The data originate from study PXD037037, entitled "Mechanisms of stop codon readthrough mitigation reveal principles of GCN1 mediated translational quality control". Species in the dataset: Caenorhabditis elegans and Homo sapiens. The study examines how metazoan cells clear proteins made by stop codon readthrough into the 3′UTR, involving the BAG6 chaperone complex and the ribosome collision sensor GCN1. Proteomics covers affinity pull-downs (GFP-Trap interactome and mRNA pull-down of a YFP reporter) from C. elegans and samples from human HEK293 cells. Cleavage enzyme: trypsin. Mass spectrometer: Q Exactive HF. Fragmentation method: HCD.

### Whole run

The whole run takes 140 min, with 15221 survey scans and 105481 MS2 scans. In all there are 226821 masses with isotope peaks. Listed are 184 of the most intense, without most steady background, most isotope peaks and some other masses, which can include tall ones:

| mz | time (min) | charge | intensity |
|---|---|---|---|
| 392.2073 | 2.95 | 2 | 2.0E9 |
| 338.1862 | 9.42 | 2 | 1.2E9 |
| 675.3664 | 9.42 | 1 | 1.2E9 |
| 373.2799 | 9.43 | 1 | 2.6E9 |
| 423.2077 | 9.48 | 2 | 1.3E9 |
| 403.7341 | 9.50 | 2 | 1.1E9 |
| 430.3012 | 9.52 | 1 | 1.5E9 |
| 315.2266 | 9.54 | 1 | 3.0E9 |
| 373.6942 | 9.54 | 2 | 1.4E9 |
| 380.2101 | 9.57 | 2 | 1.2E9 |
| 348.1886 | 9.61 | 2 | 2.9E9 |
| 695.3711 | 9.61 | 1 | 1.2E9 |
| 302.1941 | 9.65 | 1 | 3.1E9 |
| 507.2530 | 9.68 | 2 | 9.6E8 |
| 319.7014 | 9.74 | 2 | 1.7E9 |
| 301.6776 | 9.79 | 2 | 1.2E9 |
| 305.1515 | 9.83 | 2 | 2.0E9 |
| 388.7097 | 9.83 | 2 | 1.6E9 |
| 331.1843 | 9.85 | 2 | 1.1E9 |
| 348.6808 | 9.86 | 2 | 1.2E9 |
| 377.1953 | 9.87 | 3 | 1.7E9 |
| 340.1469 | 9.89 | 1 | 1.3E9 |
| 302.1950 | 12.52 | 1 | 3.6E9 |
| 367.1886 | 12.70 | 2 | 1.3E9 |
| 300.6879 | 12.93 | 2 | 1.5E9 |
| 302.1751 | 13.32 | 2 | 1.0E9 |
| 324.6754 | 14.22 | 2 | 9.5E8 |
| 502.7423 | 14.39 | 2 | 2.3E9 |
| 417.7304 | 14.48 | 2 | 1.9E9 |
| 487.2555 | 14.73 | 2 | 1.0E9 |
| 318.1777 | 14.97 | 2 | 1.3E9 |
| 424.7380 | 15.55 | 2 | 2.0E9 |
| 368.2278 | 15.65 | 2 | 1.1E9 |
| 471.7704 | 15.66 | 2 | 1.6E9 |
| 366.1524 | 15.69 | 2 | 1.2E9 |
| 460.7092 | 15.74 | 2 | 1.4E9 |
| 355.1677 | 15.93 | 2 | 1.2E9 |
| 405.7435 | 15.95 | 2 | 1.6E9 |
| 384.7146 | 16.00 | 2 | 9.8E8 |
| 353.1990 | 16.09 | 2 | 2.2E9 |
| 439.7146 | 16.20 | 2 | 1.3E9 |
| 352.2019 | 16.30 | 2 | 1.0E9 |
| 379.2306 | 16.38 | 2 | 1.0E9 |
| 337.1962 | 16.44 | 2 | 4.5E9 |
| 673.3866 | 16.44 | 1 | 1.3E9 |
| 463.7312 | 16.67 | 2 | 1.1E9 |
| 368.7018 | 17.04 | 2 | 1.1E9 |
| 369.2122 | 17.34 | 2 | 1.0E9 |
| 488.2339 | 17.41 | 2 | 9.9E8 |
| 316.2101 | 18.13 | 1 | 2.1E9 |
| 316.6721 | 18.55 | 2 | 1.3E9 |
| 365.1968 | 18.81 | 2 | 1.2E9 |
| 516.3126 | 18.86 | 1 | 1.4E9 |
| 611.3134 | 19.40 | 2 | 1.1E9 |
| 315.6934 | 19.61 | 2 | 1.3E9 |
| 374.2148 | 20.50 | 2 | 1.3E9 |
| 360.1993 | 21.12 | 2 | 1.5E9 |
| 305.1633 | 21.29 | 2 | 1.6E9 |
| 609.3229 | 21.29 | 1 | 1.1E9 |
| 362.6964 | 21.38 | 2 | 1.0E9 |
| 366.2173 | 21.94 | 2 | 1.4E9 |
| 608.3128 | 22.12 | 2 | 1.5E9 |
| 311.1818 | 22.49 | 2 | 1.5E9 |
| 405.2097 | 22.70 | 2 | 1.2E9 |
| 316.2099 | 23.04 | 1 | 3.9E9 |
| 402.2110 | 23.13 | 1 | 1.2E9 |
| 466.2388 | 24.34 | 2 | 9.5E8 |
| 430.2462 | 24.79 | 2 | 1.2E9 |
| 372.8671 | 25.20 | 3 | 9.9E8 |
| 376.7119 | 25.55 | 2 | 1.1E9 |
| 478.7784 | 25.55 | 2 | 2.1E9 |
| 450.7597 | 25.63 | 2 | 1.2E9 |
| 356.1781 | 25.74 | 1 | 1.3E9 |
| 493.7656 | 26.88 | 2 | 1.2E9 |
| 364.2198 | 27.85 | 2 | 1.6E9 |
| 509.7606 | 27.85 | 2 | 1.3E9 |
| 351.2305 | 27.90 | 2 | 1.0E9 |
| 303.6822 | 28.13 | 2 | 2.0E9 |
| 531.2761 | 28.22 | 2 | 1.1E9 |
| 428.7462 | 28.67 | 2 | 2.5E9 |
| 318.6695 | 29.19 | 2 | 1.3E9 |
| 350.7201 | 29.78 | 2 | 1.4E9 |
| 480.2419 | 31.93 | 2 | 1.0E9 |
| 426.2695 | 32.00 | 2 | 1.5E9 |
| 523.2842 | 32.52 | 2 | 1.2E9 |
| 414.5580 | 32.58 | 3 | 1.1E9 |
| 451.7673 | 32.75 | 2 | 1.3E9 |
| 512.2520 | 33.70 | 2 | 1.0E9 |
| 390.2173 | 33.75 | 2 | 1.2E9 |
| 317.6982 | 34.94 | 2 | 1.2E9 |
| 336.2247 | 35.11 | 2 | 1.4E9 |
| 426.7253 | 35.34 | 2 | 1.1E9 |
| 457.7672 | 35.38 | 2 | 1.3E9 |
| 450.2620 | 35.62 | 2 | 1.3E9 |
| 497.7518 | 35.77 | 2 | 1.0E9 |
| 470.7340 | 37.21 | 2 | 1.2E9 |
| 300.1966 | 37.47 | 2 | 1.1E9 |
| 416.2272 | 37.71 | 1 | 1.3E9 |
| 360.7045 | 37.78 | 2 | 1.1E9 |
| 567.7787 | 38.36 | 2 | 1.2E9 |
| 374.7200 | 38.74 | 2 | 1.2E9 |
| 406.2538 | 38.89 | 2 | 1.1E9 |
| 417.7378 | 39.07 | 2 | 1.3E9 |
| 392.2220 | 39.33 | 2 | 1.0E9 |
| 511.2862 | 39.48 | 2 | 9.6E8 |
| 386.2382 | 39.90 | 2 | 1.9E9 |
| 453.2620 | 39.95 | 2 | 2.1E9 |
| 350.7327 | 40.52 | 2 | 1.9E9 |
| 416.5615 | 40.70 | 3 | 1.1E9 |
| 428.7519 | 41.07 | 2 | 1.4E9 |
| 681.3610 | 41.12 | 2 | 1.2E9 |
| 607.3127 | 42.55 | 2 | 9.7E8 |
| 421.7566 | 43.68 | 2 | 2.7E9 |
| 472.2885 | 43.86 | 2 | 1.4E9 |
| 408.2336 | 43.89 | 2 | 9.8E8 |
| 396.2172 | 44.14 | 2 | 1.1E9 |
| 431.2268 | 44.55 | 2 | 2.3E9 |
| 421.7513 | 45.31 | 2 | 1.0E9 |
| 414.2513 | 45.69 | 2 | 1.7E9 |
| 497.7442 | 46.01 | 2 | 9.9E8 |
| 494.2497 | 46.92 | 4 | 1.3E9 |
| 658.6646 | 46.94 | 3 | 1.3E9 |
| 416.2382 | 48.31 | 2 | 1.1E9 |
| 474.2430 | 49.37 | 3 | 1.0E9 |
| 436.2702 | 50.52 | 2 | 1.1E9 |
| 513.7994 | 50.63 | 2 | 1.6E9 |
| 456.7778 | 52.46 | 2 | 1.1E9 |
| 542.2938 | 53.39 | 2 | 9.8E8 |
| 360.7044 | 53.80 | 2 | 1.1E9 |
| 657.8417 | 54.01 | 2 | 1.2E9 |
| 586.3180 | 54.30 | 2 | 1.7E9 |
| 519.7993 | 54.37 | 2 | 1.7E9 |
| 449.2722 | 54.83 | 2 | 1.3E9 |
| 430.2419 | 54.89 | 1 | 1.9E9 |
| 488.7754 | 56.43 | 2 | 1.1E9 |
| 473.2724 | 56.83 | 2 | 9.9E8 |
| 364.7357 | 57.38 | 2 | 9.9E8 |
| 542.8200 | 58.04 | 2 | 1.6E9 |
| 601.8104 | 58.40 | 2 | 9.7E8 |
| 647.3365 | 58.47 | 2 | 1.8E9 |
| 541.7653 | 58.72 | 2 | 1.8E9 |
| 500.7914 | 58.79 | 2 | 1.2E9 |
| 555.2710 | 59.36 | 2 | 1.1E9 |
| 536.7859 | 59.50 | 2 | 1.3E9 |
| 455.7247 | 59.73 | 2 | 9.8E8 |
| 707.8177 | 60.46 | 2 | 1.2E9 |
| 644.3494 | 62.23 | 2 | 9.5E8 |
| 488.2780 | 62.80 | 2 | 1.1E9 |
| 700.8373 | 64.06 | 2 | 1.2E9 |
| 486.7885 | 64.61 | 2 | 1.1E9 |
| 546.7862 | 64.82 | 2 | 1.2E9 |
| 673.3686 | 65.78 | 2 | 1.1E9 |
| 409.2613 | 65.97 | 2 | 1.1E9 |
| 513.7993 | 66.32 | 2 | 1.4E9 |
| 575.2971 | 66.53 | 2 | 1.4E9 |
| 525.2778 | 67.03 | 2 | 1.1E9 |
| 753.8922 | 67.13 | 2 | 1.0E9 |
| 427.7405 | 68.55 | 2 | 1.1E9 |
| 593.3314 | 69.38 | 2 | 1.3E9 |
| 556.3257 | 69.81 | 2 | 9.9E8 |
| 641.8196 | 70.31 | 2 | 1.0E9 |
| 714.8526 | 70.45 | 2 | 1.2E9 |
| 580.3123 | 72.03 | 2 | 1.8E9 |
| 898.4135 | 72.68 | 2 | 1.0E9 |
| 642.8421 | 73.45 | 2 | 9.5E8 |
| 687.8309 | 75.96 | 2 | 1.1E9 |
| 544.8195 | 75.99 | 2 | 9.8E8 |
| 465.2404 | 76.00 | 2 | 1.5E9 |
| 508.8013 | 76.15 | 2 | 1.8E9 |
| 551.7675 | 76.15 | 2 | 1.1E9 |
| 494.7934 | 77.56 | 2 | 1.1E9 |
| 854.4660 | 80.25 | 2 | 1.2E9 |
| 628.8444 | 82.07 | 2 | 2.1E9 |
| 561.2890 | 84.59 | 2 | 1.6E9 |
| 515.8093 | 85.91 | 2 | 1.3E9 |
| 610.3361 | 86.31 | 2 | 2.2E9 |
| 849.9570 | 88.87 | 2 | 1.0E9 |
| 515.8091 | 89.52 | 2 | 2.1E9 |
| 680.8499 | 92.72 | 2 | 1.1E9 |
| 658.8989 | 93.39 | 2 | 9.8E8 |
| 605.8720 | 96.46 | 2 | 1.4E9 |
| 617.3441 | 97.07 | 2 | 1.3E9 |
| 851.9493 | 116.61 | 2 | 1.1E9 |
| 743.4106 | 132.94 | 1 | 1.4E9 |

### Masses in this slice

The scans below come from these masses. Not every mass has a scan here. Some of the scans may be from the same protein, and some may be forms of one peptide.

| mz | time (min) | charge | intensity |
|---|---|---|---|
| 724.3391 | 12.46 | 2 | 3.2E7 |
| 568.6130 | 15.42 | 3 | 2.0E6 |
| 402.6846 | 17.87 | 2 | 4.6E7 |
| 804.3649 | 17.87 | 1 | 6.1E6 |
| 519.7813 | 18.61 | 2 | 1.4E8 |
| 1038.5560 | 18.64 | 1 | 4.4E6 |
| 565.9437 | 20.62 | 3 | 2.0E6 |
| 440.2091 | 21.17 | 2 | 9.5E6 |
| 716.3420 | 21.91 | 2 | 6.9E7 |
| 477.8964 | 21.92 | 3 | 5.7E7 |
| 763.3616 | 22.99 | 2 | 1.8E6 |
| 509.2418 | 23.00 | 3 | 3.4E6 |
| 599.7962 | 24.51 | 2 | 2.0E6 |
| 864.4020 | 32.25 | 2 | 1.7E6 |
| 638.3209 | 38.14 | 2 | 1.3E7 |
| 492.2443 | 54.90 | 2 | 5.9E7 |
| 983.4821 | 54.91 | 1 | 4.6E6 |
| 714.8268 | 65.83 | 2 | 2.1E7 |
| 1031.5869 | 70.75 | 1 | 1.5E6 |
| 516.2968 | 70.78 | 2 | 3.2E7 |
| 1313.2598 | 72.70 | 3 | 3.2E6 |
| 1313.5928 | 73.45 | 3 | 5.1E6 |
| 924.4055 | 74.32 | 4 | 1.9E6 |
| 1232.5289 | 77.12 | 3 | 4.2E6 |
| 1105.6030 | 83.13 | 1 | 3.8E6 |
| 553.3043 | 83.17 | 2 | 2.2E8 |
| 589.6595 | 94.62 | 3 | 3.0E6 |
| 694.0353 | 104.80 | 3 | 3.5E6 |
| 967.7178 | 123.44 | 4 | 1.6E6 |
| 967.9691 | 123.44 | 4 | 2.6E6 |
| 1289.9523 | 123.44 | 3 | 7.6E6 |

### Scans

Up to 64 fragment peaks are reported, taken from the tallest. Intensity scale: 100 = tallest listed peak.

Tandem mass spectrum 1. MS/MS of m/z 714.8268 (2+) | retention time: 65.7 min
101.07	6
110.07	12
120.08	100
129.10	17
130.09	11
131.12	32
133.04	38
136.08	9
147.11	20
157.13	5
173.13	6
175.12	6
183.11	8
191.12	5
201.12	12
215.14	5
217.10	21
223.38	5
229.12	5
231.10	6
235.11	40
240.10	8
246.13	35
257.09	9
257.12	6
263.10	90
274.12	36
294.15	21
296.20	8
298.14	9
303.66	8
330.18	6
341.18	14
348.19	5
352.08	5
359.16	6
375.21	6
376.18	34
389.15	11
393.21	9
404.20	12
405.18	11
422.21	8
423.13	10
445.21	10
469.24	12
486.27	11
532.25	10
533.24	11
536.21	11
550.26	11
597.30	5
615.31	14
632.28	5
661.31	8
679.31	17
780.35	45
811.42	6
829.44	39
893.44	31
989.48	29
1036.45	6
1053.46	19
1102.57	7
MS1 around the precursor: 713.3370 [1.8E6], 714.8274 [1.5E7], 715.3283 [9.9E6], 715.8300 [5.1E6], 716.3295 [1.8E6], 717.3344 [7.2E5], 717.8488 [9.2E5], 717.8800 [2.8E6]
Interpretation: FDLC(cam)LTEQQM(ox)K
Est. probability: 0.99
Marked peaks: 147.11 = y1, 294.15 = y2, 422.21 = y3, 550.26 = y4, 679.31 = y5, 780.35 = y6, 893.44 = y7, 1053.46 = y8, 263.10 = b2, 376.18 = b3, 536.21 = b4, 129.10 = y1-H2O, 130.09 = y1-NH3, 404.20 = y3-H2O, 405.18 = y3-NH3, 486.27 = y4-CH4SO, 532.25 = y4-H2O, 533.24 = y4-NH3, 615.31 = y5-CH4SO, 829.44 = y7-CH4SO, 1036.45 = y8-NH3, 235.11 = a2, 348.19 = a3, 201.12 = internal DL-CO, 215.14 = internal LT, 229.12 = internal DL, 231.10 = internal TE, 246.13 = internal LC(cam)-CO, 257.12 = internal QQ, 274.12 = internal LC(cam), 359.16 = internal TEQ, 389.15 = internal DLC(cam), 101.07 = immonium Q, 120.08 = immonium F, 133.04 = immonium C(cam)

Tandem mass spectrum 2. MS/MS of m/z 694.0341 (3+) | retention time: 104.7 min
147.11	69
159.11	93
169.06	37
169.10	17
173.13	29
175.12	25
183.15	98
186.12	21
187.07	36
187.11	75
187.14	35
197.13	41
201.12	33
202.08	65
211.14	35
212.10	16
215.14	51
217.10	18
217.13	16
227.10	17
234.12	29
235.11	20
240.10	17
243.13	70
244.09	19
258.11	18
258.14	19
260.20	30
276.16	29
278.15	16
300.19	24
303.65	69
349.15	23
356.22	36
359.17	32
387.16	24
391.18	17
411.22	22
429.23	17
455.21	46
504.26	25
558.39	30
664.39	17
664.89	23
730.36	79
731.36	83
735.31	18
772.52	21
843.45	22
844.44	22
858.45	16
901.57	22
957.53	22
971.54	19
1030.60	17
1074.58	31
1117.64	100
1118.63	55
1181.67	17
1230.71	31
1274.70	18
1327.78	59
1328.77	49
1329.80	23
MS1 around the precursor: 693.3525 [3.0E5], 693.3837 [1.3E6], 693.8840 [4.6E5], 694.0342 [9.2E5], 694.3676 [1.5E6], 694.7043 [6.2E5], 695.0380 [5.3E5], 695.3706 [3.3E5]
Interpretation: EGAFSNFPISEETIK(cam)LLK
Est. probability: 0.85
Marked peaks: 147.11 = y1, 260.20 = y2, 187.14 = y3^2, 558.39 = y4, 772.52 = y6, 901.57 = y7, 1030.60 = y8, 1117.64 = y9, 1230.71 = y10, 1327.78 = y11, 664.39 = y11^2, 187.07 = b2, 258.11 = b3, 169.06 = b2-H2O, 240.10 = b3-H2O, 387.16 = b4-H2O, 735.31 = b7-H2O, 349.15 = internal FSN, 359.17 = internal NFP, 664.89 = y11^2 M+1

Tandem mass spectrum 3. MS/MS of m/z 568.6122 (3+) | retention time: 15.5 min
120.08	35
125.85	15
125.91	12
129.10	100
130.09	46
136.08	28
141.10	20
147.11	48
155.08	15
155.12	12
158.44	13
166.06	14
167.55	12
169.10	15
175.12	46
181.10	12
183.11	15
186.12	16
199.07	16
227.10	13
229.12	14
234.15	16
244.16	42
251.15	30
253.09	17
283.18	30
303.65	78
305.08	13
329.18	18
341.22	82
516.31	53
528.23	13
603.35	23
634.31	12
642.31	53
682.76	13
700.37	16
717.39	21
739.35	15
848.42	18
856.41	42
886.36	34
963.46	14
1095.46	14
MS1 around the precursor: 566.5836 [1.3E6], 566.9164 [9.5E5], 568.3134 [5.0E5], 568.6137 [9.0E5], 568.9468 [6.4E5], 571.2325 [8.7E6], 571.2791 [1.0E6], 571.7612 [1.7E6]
Interpretation: KAEPSEVDMNSPK(cam)SK
Est. probability: 0.75
Marked peaks: 147.11 = y1, 234.15 = y2, 516.31 = y4, 603.35 = y5, 717.39 = y6, 848.42 = y7, 963.46 = y8, 329.18 = b3, 642.31 = b6, 856.41 = b8, 129.10 = y1-H2O, 130.09 = y1-NH3, 700.37 = y6-NH3, 183.11 = b2-NH3, 528.23 = internal PSEVD

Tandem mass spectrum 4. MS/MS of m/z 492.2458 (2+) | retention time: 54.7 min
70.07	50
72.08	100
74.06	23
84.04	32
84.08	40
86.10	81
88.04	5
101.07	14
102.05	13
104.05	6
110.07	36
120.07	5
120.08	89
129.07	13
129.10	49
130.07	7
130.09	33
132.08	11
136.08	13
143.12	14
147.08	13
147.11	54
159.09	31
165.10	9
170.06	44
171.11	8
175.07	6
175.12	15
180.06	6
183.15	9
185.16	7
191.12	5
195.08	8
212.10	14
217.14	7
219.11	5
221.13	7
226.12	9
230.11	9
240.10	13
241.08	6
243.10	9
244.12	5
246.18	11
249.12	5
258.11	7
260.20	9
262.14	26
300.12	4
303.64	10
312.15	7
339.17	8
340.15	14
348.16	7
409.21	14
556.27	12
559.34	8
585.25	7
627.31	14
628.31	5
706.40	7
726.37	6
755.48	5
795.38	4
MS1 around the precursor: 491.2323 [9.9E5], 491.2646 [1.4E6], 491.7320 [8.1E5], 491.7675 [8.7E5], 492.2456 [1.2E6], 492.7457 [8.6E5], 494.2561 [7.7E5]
Interpretation: QEVAFFDK
Est. probability: 0.99
Marked peaks: 147.11 = y1, 262.14 = y2, 409.21 = y3, 556.27 = y4, 627.31 = y5, 726.37 = y6, 258.11 = b2, 129.10 = y1-H2O, 130.09 = y1-NH3, 244.12 = y2-H2O, 240.10 = b2-H2O, 241.08 = b2-NH3, 339.17 = b3-H2O, 340.15 = b3-NH3, 101.07 = a1, 230.11 = a2, 72.08 = immonium V, 84.04 = immonium E-H2O, 84.08 = immonium K-NH3, 88.04 = immonium D, 102.05 = immonium E, 120.08 = immonium F

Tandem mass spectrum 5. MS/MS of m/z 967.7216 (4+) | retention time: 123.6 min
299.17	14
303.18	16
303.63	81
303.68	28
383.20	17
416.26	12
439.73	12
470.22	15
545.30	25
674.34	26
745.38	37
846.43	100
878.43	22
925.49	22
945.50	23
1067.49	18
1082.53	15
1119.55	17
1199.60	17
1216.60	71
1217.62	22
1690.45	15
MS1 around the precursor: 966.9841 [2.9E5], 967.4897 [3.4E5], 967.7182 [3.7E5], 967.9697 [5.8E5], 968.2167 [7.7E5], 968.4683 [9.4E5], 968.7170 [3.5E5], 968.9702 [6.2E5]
Interpretation: IGTVSQEPILFSC(cam)SIAENIAYGADDPSSVTAEEIQR
Est. probability: 0.90
Marked peaks: 303.18 = y2, 416.26 = y3, 545.30 = y4, 674.34 = y5, 745.38 = y6, 846.43 = y7, 945.50 = y8, 1119.55 = y10, 1216.60 = y11, 925.49 = b9, 1199.60 = y11-NH3, 299.17 = internal NIA

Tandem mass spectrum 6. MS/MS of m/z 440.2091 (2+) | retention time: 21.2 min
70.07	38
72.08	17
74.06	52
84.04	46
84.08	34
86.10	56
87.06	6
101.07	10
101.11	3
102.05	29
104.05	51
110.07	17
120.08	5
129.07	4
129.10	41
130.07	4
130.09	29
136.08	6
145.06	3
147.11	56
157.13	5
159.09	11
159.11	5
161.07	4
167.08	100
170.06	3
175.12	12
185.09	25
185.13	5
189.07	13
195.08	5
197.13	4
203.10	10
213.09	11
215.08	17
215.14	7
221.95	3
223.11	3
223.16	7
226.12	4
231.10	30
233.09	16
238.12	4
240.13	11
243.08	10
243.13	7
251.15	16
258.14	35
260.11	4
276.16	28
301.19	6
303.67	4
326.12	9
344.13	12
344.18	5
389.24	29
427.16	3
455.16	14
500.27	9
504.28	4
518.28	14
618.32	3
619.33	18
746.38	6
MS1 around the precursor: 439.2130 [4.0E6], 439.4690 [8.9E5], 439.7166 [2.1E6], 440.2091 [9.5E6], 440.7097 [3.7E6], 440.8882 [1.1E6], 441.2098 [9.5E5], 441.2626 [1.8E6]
Interpretation: EMTEIEK
Est. probability: 0.99
Marked peaks: 147.11 = y1, 276.16 = y2, 389.24 = y3, 518.28 = y4, 619.33 = y5, 129.10 = y1-H2O, 130.09 = y1-NH3, 258.14 = y2-H2O, 500.27 = y4-H2O, 243.08 = b2-H2O, 344.13 = b3-H2O, 102.05 = a1, 233.09 = a2, 344.18 = internal TEI, 74.06 = immonium T, 84.04 = immonium E-H2O, 84.08 = immonium K-NH3, 86.10 = immonium L/I, 101.11 = immonium K, 104.05 = immonium M

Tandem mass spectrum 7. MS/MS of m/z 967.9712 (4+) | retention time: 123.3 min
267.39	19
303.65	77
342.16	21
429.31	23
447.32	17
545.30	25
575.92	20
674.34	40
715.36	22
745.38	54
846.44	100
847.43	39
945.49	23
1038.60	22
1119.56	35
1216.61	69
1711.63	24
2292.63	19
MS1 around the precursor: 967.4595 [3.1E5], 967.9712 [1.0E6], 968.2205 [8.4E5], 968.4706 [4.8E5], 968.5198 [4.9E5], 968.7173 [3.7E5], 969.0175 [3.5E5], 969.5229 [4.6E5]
Interpretation: IGTVSQEPILFSC(cam)SIAENIAYGADDPSSVTAEEIQR isolated at M+1
Est. probability: 0.85
Marked peaks: 545.30 = y4, 674.34 = y5, 745.38 = y6, 846.44 = y7, 945.49 = y8, 1119.56 = y10, 1216.61 = y11, 715.36 = b7, 1038.60 = b10

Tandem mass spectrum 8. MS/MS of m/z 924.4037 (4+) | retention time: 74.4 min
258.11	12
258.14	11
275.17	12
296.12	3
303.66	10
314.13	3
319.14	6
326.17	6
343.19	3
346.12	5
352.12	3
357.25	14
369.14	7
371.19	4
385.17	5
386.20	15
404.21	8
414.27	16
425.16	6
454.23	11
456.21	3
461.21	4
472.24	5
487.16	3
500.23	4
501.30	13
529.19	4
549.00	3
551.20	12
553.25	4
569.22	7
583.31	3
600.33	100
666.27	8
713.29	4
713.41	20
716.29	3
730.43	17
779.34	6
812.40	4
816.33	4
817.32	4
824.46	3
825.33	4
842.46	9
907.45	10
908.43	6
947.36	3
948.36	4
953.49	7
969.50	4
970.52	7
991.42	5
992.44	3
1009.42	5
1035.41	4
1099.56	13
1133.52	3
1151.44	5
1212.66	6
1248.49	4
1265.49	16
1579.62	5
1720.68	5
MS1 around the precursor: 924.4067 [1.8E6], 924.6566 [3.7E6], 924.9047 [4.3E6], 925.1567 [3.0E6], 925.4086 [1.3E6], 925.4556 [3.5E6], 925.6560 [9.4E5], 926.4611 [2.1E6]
Interpretation: NGFPHPEPDC(cam)NPSEAASEESNSEIEQEIPVEQK
Est. probability: 0.99
Marked peaks: 275.17 = y2, 404.21 = y3, 600.33 = y5, 713.41 = y6, 842.46 = y7, 970.52 = y8, 1099.56 = y9, 1212.66 = y10, 319.14 = b3, 553.25 = b5, 779.34 = b7, 991.42 = b9, 1151.44 = b10, 1265.49 = b11, 825.33 = b15^2, 1720.68 = b16, 258.14 = y2-NH3, 386.20 = y3-H2O, 583.31 = y5-NH3, 953.49 = y8-NH3, 716.29 = b13-H2O^2, 816.33 = b15-H2O^2, 258.11 = internal EQ, 296.12 = internal PSE-H2O, 314.13 = internal PSE, 326.17 = internal PVE, 346.12 = internal SEE, 385.17 = internal PSEA, 454.23 = internal PVEQ, 456.21 = internal PSEAA, 461.21 = internal PHPE, 487.16 = internal PDC(cam)N, 500.23 = internal EIEQ

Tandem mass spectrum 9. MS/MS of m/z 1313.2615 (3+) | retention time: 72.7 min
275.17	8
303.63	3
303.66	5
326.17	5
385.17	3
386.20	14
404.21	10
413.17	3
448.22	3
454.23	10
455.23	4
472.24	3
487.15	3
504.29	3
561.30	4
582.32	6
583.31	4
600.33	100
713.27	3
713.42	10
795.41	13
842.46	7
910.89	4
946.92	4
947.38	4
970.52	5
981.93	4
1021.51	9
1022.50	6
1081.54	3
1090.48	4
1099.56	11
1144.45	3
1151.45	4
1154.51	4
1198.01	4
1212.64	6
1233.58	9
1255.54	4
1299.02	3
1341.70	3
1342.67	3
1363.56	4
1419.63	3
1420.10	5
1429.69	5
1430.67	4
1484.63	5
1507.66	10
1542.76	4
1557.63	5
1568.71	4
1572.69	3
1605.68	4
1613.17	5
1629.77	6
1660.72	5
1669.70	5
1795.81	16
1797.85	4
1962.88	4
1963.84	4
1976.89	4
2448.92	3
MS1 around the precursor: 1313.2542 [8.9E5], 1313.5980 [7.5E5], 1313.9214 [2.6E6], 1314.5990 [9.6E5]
Interpretation: LKN(deam)GFPHPEPDC(cam)NPSEAASEESNSEIEQEIPVEQK isolated at M+1
Est. probability: 0.90
Marked peaks: 275.17 = y2, 404.21 = y3, 600.33 = y5, 713.42 = y6, 842.46 = y7, 970.52 = y8, 1099.56 = y9, 1212.64 = y10, 1341.70 = y11, 1542.76 = y13, 1629.77 = y14, 561.30 = b5, 795.41 = b7, 1021.51 = b9, 1233.58 = b11, 1507.66 = b13, 910.89 = b16^2, 1962.88 = b18, 981.93 = b18^2, 1154.51 = b21^2, 1198.01 = b22^2, 386.20 = y3-H2O, 582.32 = y5-H2O, 583.31 = y5-NH3, 1081.54 = y9-H2O, 1660.72 = b30-NH3^2, 326.17 = internal PVE, 385.17 = internal PSEA, 448.22 = internal KN(deam)GF, 454.23 = internal PVEQ

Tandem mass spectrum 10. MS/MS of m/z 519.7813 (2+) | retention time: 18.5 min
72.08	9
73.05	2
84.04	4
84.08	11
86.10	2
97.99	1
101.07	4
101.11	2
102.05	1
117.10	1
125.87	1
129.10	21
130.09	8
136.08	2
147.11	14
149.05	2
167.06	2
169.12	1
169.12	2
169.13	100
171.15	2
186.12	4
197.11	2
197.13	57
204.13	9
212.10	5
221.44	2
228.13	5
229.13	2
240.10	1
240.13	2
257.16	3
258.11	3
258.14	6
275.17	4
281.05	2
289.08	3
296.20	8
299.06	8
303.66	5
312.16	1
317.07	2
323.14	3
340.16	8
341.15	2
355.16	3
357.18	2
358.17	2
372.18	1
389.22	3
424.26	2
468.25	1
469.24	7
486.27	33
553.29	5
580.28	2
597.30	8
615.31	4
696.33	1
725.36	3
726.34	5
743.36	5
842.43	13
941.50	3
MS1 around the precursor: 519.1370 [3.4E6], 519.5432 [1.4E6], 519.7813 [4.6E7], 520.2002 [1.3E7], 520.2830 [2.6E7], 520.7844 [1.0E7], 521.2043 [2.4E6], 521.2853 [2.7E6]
Interpretation: PVVQEPNQK
Est. probability: 0.99
Marked peaks: 147.11 = y1, 275.17 = y2, 389.22 = y3, 486.27 = y4, 615.31 = y5, 743.36 = y6, 372.18 = y6^2, 842.43 = y7, 941.50 = y8, 197.13 = b2, 296.20 = b3, 424.26 = b4, 553.29 = b5, 129.10 = y1-H2O, 130.09 = y1-NH3, 257.16 = y2-H2O, 258.14 = y2-NH3, 468.25 = y4-H2O, 469.24 = y4-NH3, 597.30 = y5-H2O, 725.36 = y6-H2O, 726.34 = y6-NH3, 169.13 = a2, 212.10 = internal PN, 228.13 = internal VQ, 240.10 = internal QE-H2O, 258.11 = internal QE, 340.16 = internal PNQ, 355.16 = internal QEP, 357.18 = internal VQE, 72.08 = immonium V, 84.04 = immonium E-H2O, 84.08 = immonium K-NH3, 101.07 = immonium Q, 101.11 = immonium K, 102.05 = immonium E

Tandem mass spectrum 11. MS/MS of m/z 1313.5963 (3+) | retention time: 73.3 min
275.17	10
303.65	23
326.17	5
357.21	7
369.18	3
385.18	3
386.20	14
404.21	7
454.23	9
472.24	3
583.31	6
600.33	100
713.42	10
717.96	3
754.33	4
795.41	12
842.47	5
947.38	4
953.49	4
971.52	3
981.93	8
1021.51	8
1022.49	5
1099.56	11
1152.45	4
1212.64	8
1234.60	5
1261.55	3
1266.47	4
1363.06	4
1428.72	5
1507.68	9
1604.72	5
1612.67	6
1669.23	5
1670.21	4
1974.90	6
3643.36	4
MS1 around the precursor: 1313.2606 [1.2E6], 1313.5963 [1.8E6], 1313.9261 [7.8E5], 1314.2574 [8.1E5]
Interpretation: LKN(deam)GFPHPEPDC(cam)NPSEAASEESNSEIEQEIPVEQK isolated at M+2
Est. probability: 0.90
Marked peaks: 275.17 = y2, 404.21 = y3, 600.33 = y5, 713.42 = y6, 842.47 = y7, 1099.56 = y9, 1212.64 = y10, 1428.72 = y12, 1974.90 = y17, 357.21 = b3, 795.41 = b7, 1021.51 = b9, 1507.68 = b13, 754.33 = b13^2, 1604.72 = b14, 981.93 = b18^2, 1363.06 = b25^2, 1612.67 = b29^2, 1669.23 = b30^2, 386.20 = y3-H2O, 583.31 = y5-NH3, 953.49 = y8-NH3, 326.17 = internal PVE, 454.23 = internal PVEQ

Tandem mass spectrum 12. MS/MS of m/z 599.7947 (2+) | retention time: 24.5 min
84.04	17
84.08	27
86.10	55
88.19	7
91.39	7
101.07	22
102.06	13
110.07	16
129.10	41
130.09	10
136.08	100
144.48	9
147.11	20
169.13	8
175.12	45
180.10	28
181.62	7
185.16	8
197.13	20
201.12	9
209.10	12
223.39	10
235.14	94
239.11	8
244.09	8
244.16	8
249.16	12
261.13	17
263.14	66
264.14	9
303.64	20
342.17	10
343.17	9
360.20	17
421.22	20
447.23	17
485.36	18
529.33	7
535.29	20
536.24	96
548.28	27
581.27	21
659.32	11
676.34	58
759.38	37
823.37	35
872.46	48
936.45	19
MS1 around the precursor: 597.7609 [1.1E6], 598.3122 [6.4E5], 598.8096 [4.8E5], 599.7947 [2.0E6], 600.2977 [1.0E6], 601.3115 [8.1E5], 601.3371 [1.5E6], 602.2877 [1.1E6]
Interpretation: VYLM(ox)QTSGQR
Est. probability: 0.99
Marked peaks: 175.12 = y1, 360.20 = y3, 447.23 = y4, 548.28 = y5, 676.34 = y6, 823.37 = y7, 936.45 = y8, 263.14 = b2, 759.38 = y7-CH4SO, 872.46 = y8-CH4SO, 235.14 = a2, 261.13 = internal LM(ox), 84.04 = immonium Q-NH3, 86.10 = immonium L/I, 101.07 = immonium Q, 136.08 = immonium Y

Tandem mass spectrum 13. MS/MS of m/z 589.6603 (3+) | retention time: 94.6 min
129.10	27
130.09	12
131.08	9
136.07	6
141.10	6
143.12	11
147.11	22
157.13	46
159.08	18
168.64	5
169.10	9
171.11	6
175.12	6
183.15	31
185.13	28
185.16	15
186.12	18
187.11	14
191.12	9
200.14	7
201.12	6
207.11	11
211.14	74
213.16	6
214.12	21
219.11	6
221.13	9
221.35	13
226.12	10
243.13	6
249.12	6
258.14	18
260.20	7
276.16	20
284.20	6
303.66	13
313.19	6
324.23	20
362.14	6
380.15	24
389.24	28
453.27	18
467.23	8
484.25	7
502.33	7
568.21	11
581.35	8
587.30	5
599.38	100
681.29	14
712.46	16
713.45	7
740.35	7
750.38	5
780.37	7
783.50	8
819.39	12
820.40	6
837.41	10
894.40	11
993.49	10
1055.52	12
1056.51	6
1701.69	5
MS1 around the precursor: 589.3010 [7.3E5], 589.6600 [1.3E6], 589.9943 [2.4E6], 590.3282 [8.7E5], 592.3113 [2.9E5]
Interpretation: TGTGK(cam)TFSFAIPLIEK
Est. probability: 0.60
Lower-ranked matches: (cam)-TGTGKTFSFAIPLIEK - 0.10
Marked peaks under the best match: 147.11 = y1, 276.16 = y2, 389.24 = y3, 502.33 = y4, 599.38 = y5, 712.46 = y6, 783.50 = y7, 159.08 = b2, 750.38 = b7, 837.41 = b8, 1055.52 = b10, 129.10 = y1-H2O, 130.09 = y1-NH3, 258.14 = y2-H2O, 484.25 = b5-H2O, 131.08 = a2, 324.23 = internal IPL, 453.27 = internal PLIE

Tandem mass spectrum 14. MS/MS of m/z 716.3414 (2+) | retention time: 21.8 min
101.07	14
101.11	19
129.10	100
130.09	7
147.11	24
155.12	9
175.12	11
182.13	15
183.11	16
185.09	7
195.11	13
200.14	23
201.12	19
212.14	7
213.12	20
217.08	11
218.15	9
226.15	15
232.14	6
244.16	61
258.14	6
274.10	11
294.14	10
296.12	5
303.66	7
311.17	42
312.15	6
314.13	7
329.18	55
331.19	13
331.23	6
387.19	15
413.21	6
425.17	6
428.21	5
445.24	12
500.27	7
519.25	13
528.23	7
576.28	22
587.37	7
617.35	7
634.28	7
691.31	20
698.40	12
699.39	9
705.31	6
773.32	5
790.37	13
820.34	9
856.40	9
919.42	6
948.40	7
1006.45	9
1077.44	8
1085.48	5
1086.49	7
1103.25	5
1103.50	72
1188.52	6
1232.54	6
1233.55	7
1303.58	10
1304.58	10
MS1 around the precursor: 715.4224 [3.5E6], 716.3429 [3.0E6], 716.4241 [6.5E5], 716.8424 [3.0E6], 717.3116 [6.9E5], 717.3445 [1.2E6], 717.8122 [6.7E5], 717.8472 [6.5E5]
Interpretation: KAEPSEVDMNSPK
Est. probability: 0.99
Marked peaks: 147.11 = y1, 244.16 = y2, 331.19 = y3, 445.24 = y4, 576.28 = y5, 691.31 = y6, 790.37 = y7, 919.42 = y8, 1006.45 = y9, 1103.50 = y10, 1232.54 = y11, 1303.58 = y12, 200.14 = b2, 329.18 = b3, 856.40 = b8, 1188.52 = b11, 129.10 = y1-H2O, 130.09 = y1-NH3, 226.15 = y2-H2O, 428.21 = y4-NH3, 1085.48 = y10-H2O, 1086.49 = y10-NH3, 182.13 = b2-H2O, 183.11 = b2-NH3, 311.17 = b3-H2O, 312.15 = b3-NH3, 634.28 = b12-H2O^2, 101.11 = a1, 185.09 = internal PS, 217.08 = internal SE, 296.12 = internal EPS-H2O, 314.13 = internal EPS, 413.21 = internal PSEV, 528.23 = internal PSEVD, 1233.55 = y11 M+1, 1304.58 = y12 M+1

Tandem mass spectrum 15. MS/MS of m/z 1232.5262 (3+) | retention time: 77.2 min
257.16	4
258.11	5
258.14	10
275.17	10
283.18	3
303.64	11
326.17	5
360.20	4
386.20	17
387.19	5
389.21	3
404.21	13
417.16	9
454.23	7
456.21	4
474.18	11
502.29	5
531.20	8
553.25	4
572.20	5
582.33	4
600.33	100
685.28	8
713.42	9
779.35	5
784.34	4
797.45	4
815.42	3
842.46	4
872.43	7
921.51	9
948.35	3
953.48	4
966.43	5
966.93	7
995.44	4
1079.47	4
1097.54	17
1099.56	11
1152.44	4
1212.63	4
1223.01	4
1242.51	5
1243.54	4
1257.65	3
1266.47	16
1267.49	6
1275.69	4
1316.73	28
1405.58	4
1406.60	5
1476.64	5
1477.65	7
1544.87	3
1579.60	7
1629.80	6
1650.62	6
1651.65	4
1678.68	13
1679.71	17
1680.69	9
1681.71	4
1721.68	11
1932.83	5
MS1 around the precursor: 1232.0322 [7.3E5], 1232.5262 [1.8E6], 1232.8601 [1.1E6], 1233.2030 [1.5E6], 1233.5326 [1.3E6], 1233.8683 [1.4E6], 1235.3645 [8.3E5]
Relative to scan 8, the neutral mass is about 0.97 Da heavier. Shared peaks include that scan's b7, y2, y3, y5, y6, y7, y9 and y10. Shifted by that mass: scan 8's b11 to 1266.47, b16 to 1721.68.
Interpretation: NGFPHPEPDC(cam)N(deam)PSEAASEESNSEIEQEIPVEQK
Est. probability: 0.55
Lower-ranked matches: N(deam)GFPHPEPDC(cam)NPSEAASEESNSEIEQEIPVEQK - 0.05
Marked peaks under the best match: 275.17 = y2, 404.21 = y3, 600.33 = y5, 713.42 = y6, 842.46 = y7, 1099.56 = y9, 1212.63 = y10, 1629.80 = y14, 553.25 = b5, 779.35 = b7, 1266.47 = b11, 1579.60 = b14, 1650.62 = b15, 1721.68 = b16, 257.16 = y2-H2O, 258.14 = y2-NH3, 386.20 = y3-H2O, 387.19 = y3-NH3, 582.33 = y5-H2O, 953.48 = y8-NH3, 326.17 = internal PVE, 417.16 = internal ASEE, 454.23 = internal PVEQ, 456.21 = internal PSEAA

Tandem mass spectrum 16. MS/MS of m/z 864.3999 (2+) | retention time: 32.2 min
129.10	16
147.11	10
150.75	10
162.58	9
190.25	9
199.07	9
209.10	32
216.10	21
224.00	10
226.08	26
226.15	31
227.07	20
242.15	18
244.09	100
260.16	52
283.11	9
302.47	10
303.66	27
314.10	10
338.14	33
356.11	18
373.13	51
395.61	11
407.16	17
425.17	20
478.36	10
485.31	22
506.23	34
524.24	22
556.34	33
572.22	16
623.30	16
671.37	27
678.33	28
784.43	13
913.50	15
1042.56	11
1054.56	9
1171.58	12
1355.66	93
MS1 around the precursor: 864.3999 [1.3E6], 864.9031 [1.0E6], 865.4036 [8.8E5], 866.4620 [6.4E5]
Interpretation: NEEPSEEEIDAPKP(ox)K
Est. probability: 0.75
Marked peaks: 147.11 = y1, 260.16 = y2, 485.31 = y4, 556.34 = y5, 671.37 = y6, 913.50 = y8, 1171.58 = y10, 1355.66 = y12, 678.33 = y12^2, 244.09 = b2, 373.13 = b3, 129.10 = y1-H2O, 242.15 = y2-H2O, 226.08 = b2-H2O, 227.07 = b2-NH3, 356.11 = b3-NH3, 216.10 = a2, 226.15 = internal PK, 572.22 = internal PSEEE

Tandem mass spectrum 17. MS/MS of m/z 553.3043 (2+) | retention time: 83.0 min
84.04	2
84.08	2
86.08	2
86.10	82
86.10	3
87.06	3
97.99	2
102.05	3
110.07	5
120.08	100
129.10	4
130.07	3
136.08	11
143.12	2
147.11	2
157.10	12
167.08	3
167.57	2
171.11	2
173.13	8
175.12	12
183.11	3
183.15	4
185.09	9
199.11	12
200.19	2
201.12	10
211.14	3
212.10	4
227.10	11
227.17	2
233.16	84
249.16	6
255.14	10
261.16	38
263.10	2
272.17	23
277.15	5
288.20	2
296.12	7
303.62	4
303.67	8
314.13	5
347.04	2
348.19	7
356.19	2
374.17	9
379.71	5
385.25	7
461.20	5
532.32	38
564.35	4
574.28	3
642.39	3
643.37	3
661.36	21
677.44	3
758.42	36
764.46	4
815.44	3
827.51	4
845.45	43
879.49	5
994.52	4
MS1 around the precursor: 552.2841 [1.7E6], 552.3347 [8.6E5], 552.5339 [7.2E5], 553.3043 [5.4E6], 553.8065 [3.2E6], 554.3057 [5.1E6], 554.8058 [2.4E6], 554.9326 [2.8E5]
Interpretation: FLSPEFIPR
Est. probability: 0.99
Marked peaks: 175.12 = y1, 272.17 = y2, 385.25 = y3, 532.32 = y4, 661.36 = y5, 758.42 = y6, 379.71 = y6^2, 845.45 = y7, 261.16 = b2, 348.19 = b3, 574.28 = b5, 255.14 = y2-NH3, 233.16 = a2, 157.10 = internal SP-CO, 167.08 = internal SP-H2O, 173.13 = internal LS-CO, 183.11 = internal LS-H2O, 183.15 = internal IP-CO, 185.09 = internal SP, 199.11 = internal PE-CO, 201.12 = internal LS, 211.14 = internal IP, 227.10 = internal PE, 296.12 = internal SPE-H2O, 314.13 = internal SPE, 374.17 = internal PEF, 461.20 = internal SPEF, 84.04 = immonium E-H2O, 86.10 = immonium L/I, 102.05 = immonium E, 120.08 = immonium F

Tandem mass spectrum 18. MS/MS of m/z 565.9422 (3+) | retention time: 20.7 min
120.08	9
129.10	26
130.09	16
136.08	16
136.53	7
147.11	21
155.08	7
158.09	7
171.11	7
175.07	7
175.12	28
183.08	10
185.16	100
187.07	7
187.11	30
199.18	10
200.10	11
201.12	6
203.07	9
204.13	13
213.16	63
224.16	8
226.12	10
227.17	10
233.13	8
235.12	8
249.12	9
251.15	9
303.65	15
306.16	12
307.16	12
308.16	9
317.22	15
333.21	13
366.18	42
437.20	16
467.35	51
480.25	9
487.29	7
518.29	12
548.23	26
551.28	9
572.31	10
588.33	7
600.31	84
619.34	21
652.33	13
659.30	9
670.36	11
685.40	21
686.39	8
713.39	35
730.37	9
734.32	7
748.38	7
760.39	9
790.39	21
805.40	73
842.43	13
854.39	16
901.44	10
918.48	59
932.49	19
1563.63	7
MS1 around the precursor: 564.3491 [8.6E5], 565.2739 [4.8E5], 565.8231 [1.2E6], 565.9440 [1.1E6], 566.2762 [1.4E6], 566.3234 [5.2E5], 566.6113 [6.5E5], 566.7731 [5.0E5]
Interpretation: LRSDAGLESDTAM(ox)K(cm)K
Est. probability: 0.75
Marked peaks: 147.11 = y1, 333.21 = y2, 480.25 = y3, 551.28 = y4, 652.33 = y5, 854.39 = y7, 600.31 = b6, 713.39 = b7, 842.43 = b8, 129.10 = y1-H2O, 130.09 = y1-NH3, 790.39 = y7-CH4SO, 572.31 = a6, 685.40 = a7

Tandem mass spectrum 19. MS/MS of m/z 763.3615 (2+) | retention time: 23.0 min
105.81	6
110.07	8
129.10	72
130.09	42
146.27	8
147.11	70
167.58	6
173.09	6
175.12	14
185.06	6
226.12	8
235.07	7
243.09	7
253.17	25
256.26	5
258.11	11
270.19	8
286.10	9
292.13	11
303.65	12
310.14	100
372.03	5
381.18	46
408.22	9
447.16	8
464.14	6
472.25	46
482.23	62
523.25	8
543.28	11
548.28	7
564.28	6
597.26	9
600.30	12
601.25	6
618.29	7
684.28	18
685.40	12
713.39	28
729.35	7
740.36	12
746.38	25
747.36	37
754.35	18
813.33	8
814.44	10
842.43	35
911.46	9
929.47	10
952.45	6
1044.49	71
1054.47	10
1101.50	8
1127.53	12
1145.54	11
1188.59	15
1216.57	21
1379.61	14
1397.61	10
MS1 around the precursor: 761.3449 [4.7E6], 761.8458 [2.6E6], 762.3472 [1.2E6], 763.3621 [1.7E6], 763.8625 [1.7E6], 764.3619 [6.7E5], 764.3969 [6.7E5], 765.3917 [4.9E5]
Interpretation: LRSDAGLESDTAM(diox)K
Est. probability: 0.90
Marked peaks: 147.11 = y1, 310.14 = y2, 381.18 = y3, 482.23 = y4, 597.26 = y5, 684.28 = y6, 813.33 = y7, 1054.47 = y10, 270.19 = b2, 472.25 = b4, 543.28 = b5, 713.39 = b7, 842.43 = b8, 929.47 = b9, 1044.49 = b10, 1145.54 = b11, 1216.57 = b12, 1379.61 = b13, 129.10 = y1-H2O, 130.09 = y1-NH3, 292.13 = y2-H2O, 253.17 = b2-NH3, 911.46 = b9-H2O, 1127.53 = b11-H2O, 564.28 = b11-H2O^2, 814.44 = a8, 1188.59 = a12, 754.35 = prec-H2O^2, 173.09 = internal TA, 235.07 = internal AM(diox)

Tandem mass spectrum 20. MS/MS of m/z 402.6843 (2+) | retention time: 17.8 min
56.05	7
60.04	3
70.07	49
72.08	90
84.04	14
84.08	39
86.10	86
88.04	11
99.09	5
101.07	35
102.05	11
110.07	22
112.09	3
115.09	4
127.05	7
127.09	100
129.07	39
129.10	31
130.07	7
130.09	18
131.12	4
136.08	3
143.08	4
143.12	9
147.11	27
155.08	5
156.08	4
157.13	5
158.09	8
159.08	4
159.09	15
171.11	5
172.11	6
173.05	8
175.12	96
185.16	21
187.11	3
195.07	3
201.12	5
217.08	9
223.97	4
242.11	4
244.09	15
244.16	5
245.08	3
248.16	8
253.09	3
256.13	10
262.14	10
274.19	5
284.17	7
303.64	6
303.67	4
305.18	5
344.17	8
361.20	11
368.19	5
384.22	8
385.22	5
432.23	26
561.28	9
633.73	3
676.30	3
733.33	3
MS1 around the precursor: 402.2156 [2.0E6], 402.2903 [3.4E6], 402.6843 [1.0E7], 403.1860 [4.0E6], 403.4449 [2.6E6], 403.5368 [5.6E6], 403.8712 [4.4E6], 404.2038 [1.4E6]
Interpretation: AGDEAWR
Est. probability: 0.99
Marked peaks: 175.12 = y1, 361.20 = y2, 432.23 = y3, 561.28 = y4, 676.30 = y5, 733.33 = y6, 129.07 = b2, 244.09 = b3, 158.09 = y1-NH3, 344.17 = y2-NH3, 101.07 = a2, 84.04 = immonium E-H2O, 88.04 = immonium D, 102.05 = immonium E, 112.09 = immonium R-NH3, 159.09 = immonium W

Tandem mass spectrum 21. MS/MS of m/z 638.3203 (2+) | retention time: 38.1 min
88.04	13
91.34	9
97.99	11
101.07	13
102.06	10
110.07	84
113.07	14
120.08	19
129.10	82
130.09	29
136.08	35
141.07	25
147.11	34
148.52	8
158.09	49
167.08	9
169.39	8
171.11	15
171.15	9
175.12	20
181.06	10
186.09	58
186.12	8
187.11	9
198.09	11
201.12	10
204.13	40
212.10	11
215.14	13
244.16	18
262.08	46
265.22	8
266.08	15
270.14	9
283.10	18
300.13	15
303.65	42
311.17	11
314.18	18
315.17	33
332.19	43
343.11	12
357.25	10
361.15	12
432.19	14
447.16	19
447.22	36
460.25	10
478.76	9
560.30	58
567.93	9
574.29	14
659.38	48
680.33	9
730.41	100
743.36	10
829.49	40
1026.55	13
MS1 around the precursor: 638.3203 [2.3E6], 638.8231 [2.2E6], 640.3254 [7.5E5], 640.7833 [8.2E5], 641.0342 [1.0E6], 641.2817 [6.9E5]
Interpretation: NANM(ox)VAVLDQGK
Est. probability: 0.99
Marked peaks: 147.11 = y1, 204.13 = y2, 332.19 = y3, 447.22 = y4, 560.30 = y5, 659.38 = y6, 730.41 = y7, 829.49 = y8, 186.09 = b2, 300.13 = b3, 447.16 = b4, 129.10 = y1-H2O, 130.09 = y1-NH3, 186.12 = y2-H2O, 187.11 = y2-NH3, 314.18 = y3-H2O, 315.17 = y3-NH3, 283.10 = b3-NH3, 158.09 = a2, 171.11 = internal VA, 262.08 = internal NM(ox), 361.15 = internal NM(ox)V, 432.19 = internal ANM(ox)V, 88.04 = immonium D, 101.07 = immonium Q

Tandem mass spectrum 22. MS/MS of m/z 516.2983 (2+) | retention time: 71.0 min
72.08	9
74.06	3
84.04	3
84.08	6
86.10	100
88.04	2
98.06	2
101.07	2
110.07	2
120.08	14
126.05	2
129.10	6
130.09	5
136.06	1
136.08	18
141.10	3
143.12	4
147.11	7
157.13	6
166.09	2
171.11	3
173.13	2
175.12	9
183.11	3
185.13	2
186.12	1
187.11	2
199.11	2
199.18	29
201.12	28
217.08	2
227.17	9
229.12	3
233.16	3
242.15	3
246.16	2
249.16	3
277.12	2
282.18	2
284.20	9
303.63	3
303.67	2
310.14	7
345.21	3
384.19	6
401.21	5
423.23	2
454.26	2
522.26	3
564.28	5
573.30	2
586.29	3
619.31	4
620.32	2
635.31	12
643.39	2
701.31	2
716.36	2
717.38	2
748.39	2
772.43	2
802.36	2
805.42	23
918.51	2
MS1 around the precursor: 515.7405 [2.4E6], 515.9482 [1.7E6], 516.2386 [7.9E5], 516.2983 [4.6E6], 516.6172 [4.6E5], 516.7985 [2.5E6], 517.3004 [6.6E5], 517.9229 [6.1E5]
Interpretation: LLGLAYPER
Est. probability: 0.99
Marked peaks: 175.12 = y1, 401.21 = y3, 564.28 = y4, 635.31 = y5, 748.39 = y6, 805.42 = y7, 918.51 = y8, 227.17 = b2, 284.20 = b3, 384.19 = y3-NH3, 199.18 = a2, 143.12 = internal LG-CO, 157.13 = internal LA-CO, 171.11 = internal LG, 185.13 = internal LA, 242.15 = internal GLA, 84.04 = immonium E-H2O, 86.10 = immonium L/I, 136.08 = immonium Y

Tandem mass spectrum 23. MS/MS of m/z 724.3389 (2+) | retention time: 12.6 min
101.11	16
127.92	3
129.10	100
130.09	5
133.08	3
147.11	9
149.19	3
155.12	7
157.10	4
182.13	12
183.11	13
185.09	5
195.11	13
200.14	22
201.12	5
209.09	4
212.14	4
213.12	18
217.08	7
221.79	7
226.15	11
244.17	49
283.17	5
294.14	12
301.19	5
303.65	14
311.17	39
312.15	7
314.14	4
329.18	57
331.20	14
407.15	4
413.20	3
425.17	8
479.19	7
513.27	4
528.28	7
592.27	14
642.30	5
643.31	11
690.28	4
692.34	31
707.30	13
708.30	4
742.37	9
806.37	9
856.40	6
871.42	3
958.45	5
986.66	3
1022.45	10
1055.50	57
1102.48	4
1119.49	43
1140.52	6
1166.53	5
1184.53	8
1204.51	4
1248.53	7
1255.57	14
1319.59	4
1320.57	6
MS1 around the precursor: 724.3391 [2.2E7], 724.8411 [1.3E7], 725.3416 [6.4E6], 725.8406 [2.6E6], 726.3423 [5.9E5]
Against scan 14, the neutral mass is about 15.99 Da heavier. The peaks in common include scan 14's b2, b3, b8, y1, y2 and y3. Moved by the same mass: that scan's b11 to 1204.51, y5 to 592.27, y6 to 707.30, y7 to 806.37, y9 to 1022.45.
Interpretation: KAEPSEVDM(ox)NSPK
Est. probability: 0.99
Marked peaks: 147.11 = y1, 244.17 = y2, 331.20 = y3, 592.27 = y5, 707.30 = y6, 806.37 = y7, 1022.45 = y9, 1119.49 = y10, 1248.53 = y11, 1319.59 = y12, 200.14 = b2, 329.18 = b3, 513.27 = b5, 642.30 = b6, 856.40 = b8, 1204.51 = b11, 129.10 = y1-H2O, 130.09 = y1-NH3, 226.15 = y2-H2O, 643.31 = y6-CH4SO, 690.28 = y6-NH3, 742.37 = y7-CH4SO, 958.45 = y9-CH4SO, 1055.50 = y10-CH4SO, 1184.53 = y11-CH4SO, 1255.57 = y12-CH4SO, 182.13 = b2-H2O, 183.11 = b2-NH3, 311.17 = b3-H2O, 312.15 = b3-NH3, 1140.52 = b11-CH4SO, 101.11 = a1, 301.19 = a3, 692.34 = prec-CH4SO^2, 157.10 = internal PS-CO, 185.09 = internal PS, 217.08 = internal SE, 314.14 = internal EPS, 413.20 = internal PSEV

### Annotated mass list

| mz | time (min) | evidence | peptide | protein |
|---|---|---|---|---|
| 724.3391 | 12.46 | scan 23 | KAEPSEVDM(ox)NSPK | DDX21 |
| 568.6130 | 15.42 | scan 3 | KAEPSEVDMNSPK(cam)SK (uncertain) | DDX21, if the peptide is right |
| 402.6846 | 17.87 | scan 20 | AGDEAWR | ABCB10 |
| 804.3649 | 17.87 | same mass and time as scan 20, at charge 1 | AGDEAWR | ABCB10 |
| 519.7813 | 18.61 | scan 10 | PVVQEPNQK | MRPL19 |
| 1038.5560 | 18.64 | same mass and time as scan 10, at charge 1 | PVVQEPNQK | MRPL19 |
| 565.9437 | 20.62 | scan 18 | LRSDAGLESDTAM(ox)K(cm)K (uncertain) | DDX21, if the peptide is right |
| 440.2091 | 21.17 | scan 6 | EMTEIEK | ABCB10 |
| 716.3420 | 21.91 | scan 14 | KAEPSEVDMNSPK | DDX21 |
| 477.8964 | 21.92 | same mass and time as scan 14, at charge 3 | KAEPSEVDMNSPK | DDX21 |
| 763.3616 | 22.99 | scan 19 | LRSDAGLESDTAM(diox)K | DDX21 |
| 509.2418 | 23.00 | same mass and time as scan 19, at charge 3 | LRSDAGLESDTAM(diox)K | DDX21 |
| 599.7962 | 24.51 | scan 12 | VYLM(ox)QTSGQR | ABCB10 |
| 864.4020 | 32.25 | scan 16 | NEEPSEEEIDAPKP(ox)K (uncertain) | DDX21, if the peptide is right |
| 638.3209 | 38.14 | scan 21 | NANM(ox)VAVLDQGK | ABCB10 |
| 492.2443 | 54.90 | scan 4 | QEVAFFDK | ABCB10 |
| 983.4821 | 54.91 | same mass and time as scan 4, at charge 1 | QEVAFFDK | ABCB10 |
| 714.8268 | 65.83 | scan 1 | FDLC(cam)LTEQQM(ox)K | MRPL19 |
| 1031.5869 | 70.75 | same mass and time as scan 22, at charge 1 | LLGLAYPER | ABCB10 |
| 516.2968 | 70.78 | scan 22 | LLGLAYPER | ABCB10 |
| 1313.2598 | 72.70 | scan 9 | LKN(deam)GFPHPEPDC(cam)NPSEAASEESNSEIEQEIPVEQK isolated at M+1 | DDX21 |
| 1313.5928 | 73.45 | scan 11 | LKN(deam)GFPHPEPDC(cam)NPSEAASEESNSEIEQEIPVEQK isolated at M+2 | DDX21 |
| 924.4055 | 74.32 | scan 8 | NGFPHPEPDC(cam)NPSEAASEESNSEIEQEIPVEQK | DDX21 |
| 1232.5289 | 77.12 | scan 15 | NGFPHPEPDC(cam)N(deam)PSEAASEESNSEIEQEIPVEQK (uncertain) | DDX21, if the peptide is right |
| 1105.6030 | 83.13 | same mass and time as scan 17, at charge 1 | FLSPEFIPR | MRPL19 |
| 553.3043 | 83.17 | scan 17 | FLSPEFIPR | MRPL19 |
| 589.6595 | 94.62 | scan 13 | TGTGK(cam)TFSFAIPLIEK (uncertain) | DDX21, if the peptide is right |
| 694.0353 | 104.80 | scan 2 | EGAFSNFPISEETIK(cam)LLK | DDX21 (or a close relative) |
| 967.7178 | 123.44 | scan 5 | IGTVSQEPILFSC(cam)SIAENIAYGADDPSSVTAEEIQR | ABCB10 |
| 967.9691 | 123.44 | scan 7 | IGTVSQEPILFSC(cam)SIAENIAYGADDPSSVTAEEIQR isolated at M+1 | ABCB10 |
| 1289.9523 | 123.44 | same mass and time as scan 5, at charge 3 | IGTVSQEPILFSC(cam)SIAENIAYGADDPSSVTAEEIQR | ABCB10 |

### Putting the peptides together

- Scans 1, 10 and 17: 3 peptides of Large ribosomal subunit protein bL19m (MRPL19, P49406, Homo sapiens). These scans cover residues 75-83, 206-214 and 245-255 of its 292 residues.
- Scans 2, 8, 9, 11, 14, 19 and 23: 5 peptides of Nucleolar RNA helicase 2 (DDX21, Q9NR30, Homo sapiens). These scans cover residues 5-18, 61-73 and 150-202 of its 783 residues. 1 of the peptides could also come from a close relative. Scans 3, 13, 15, 16 and 18 may belong here too.
- Scans 4, 5, 6, 7, 12, 20, 21 and 22: 7 peptides of ATP-binding cassette sub-family B member 10, mitochondrial (ABCB10, Q9NRK6, Homo sapiens). These scans cover residues 128-134, 160-168, 233-242, 258-265, 370-376, 570-605 and 697-708 of its 738 residues.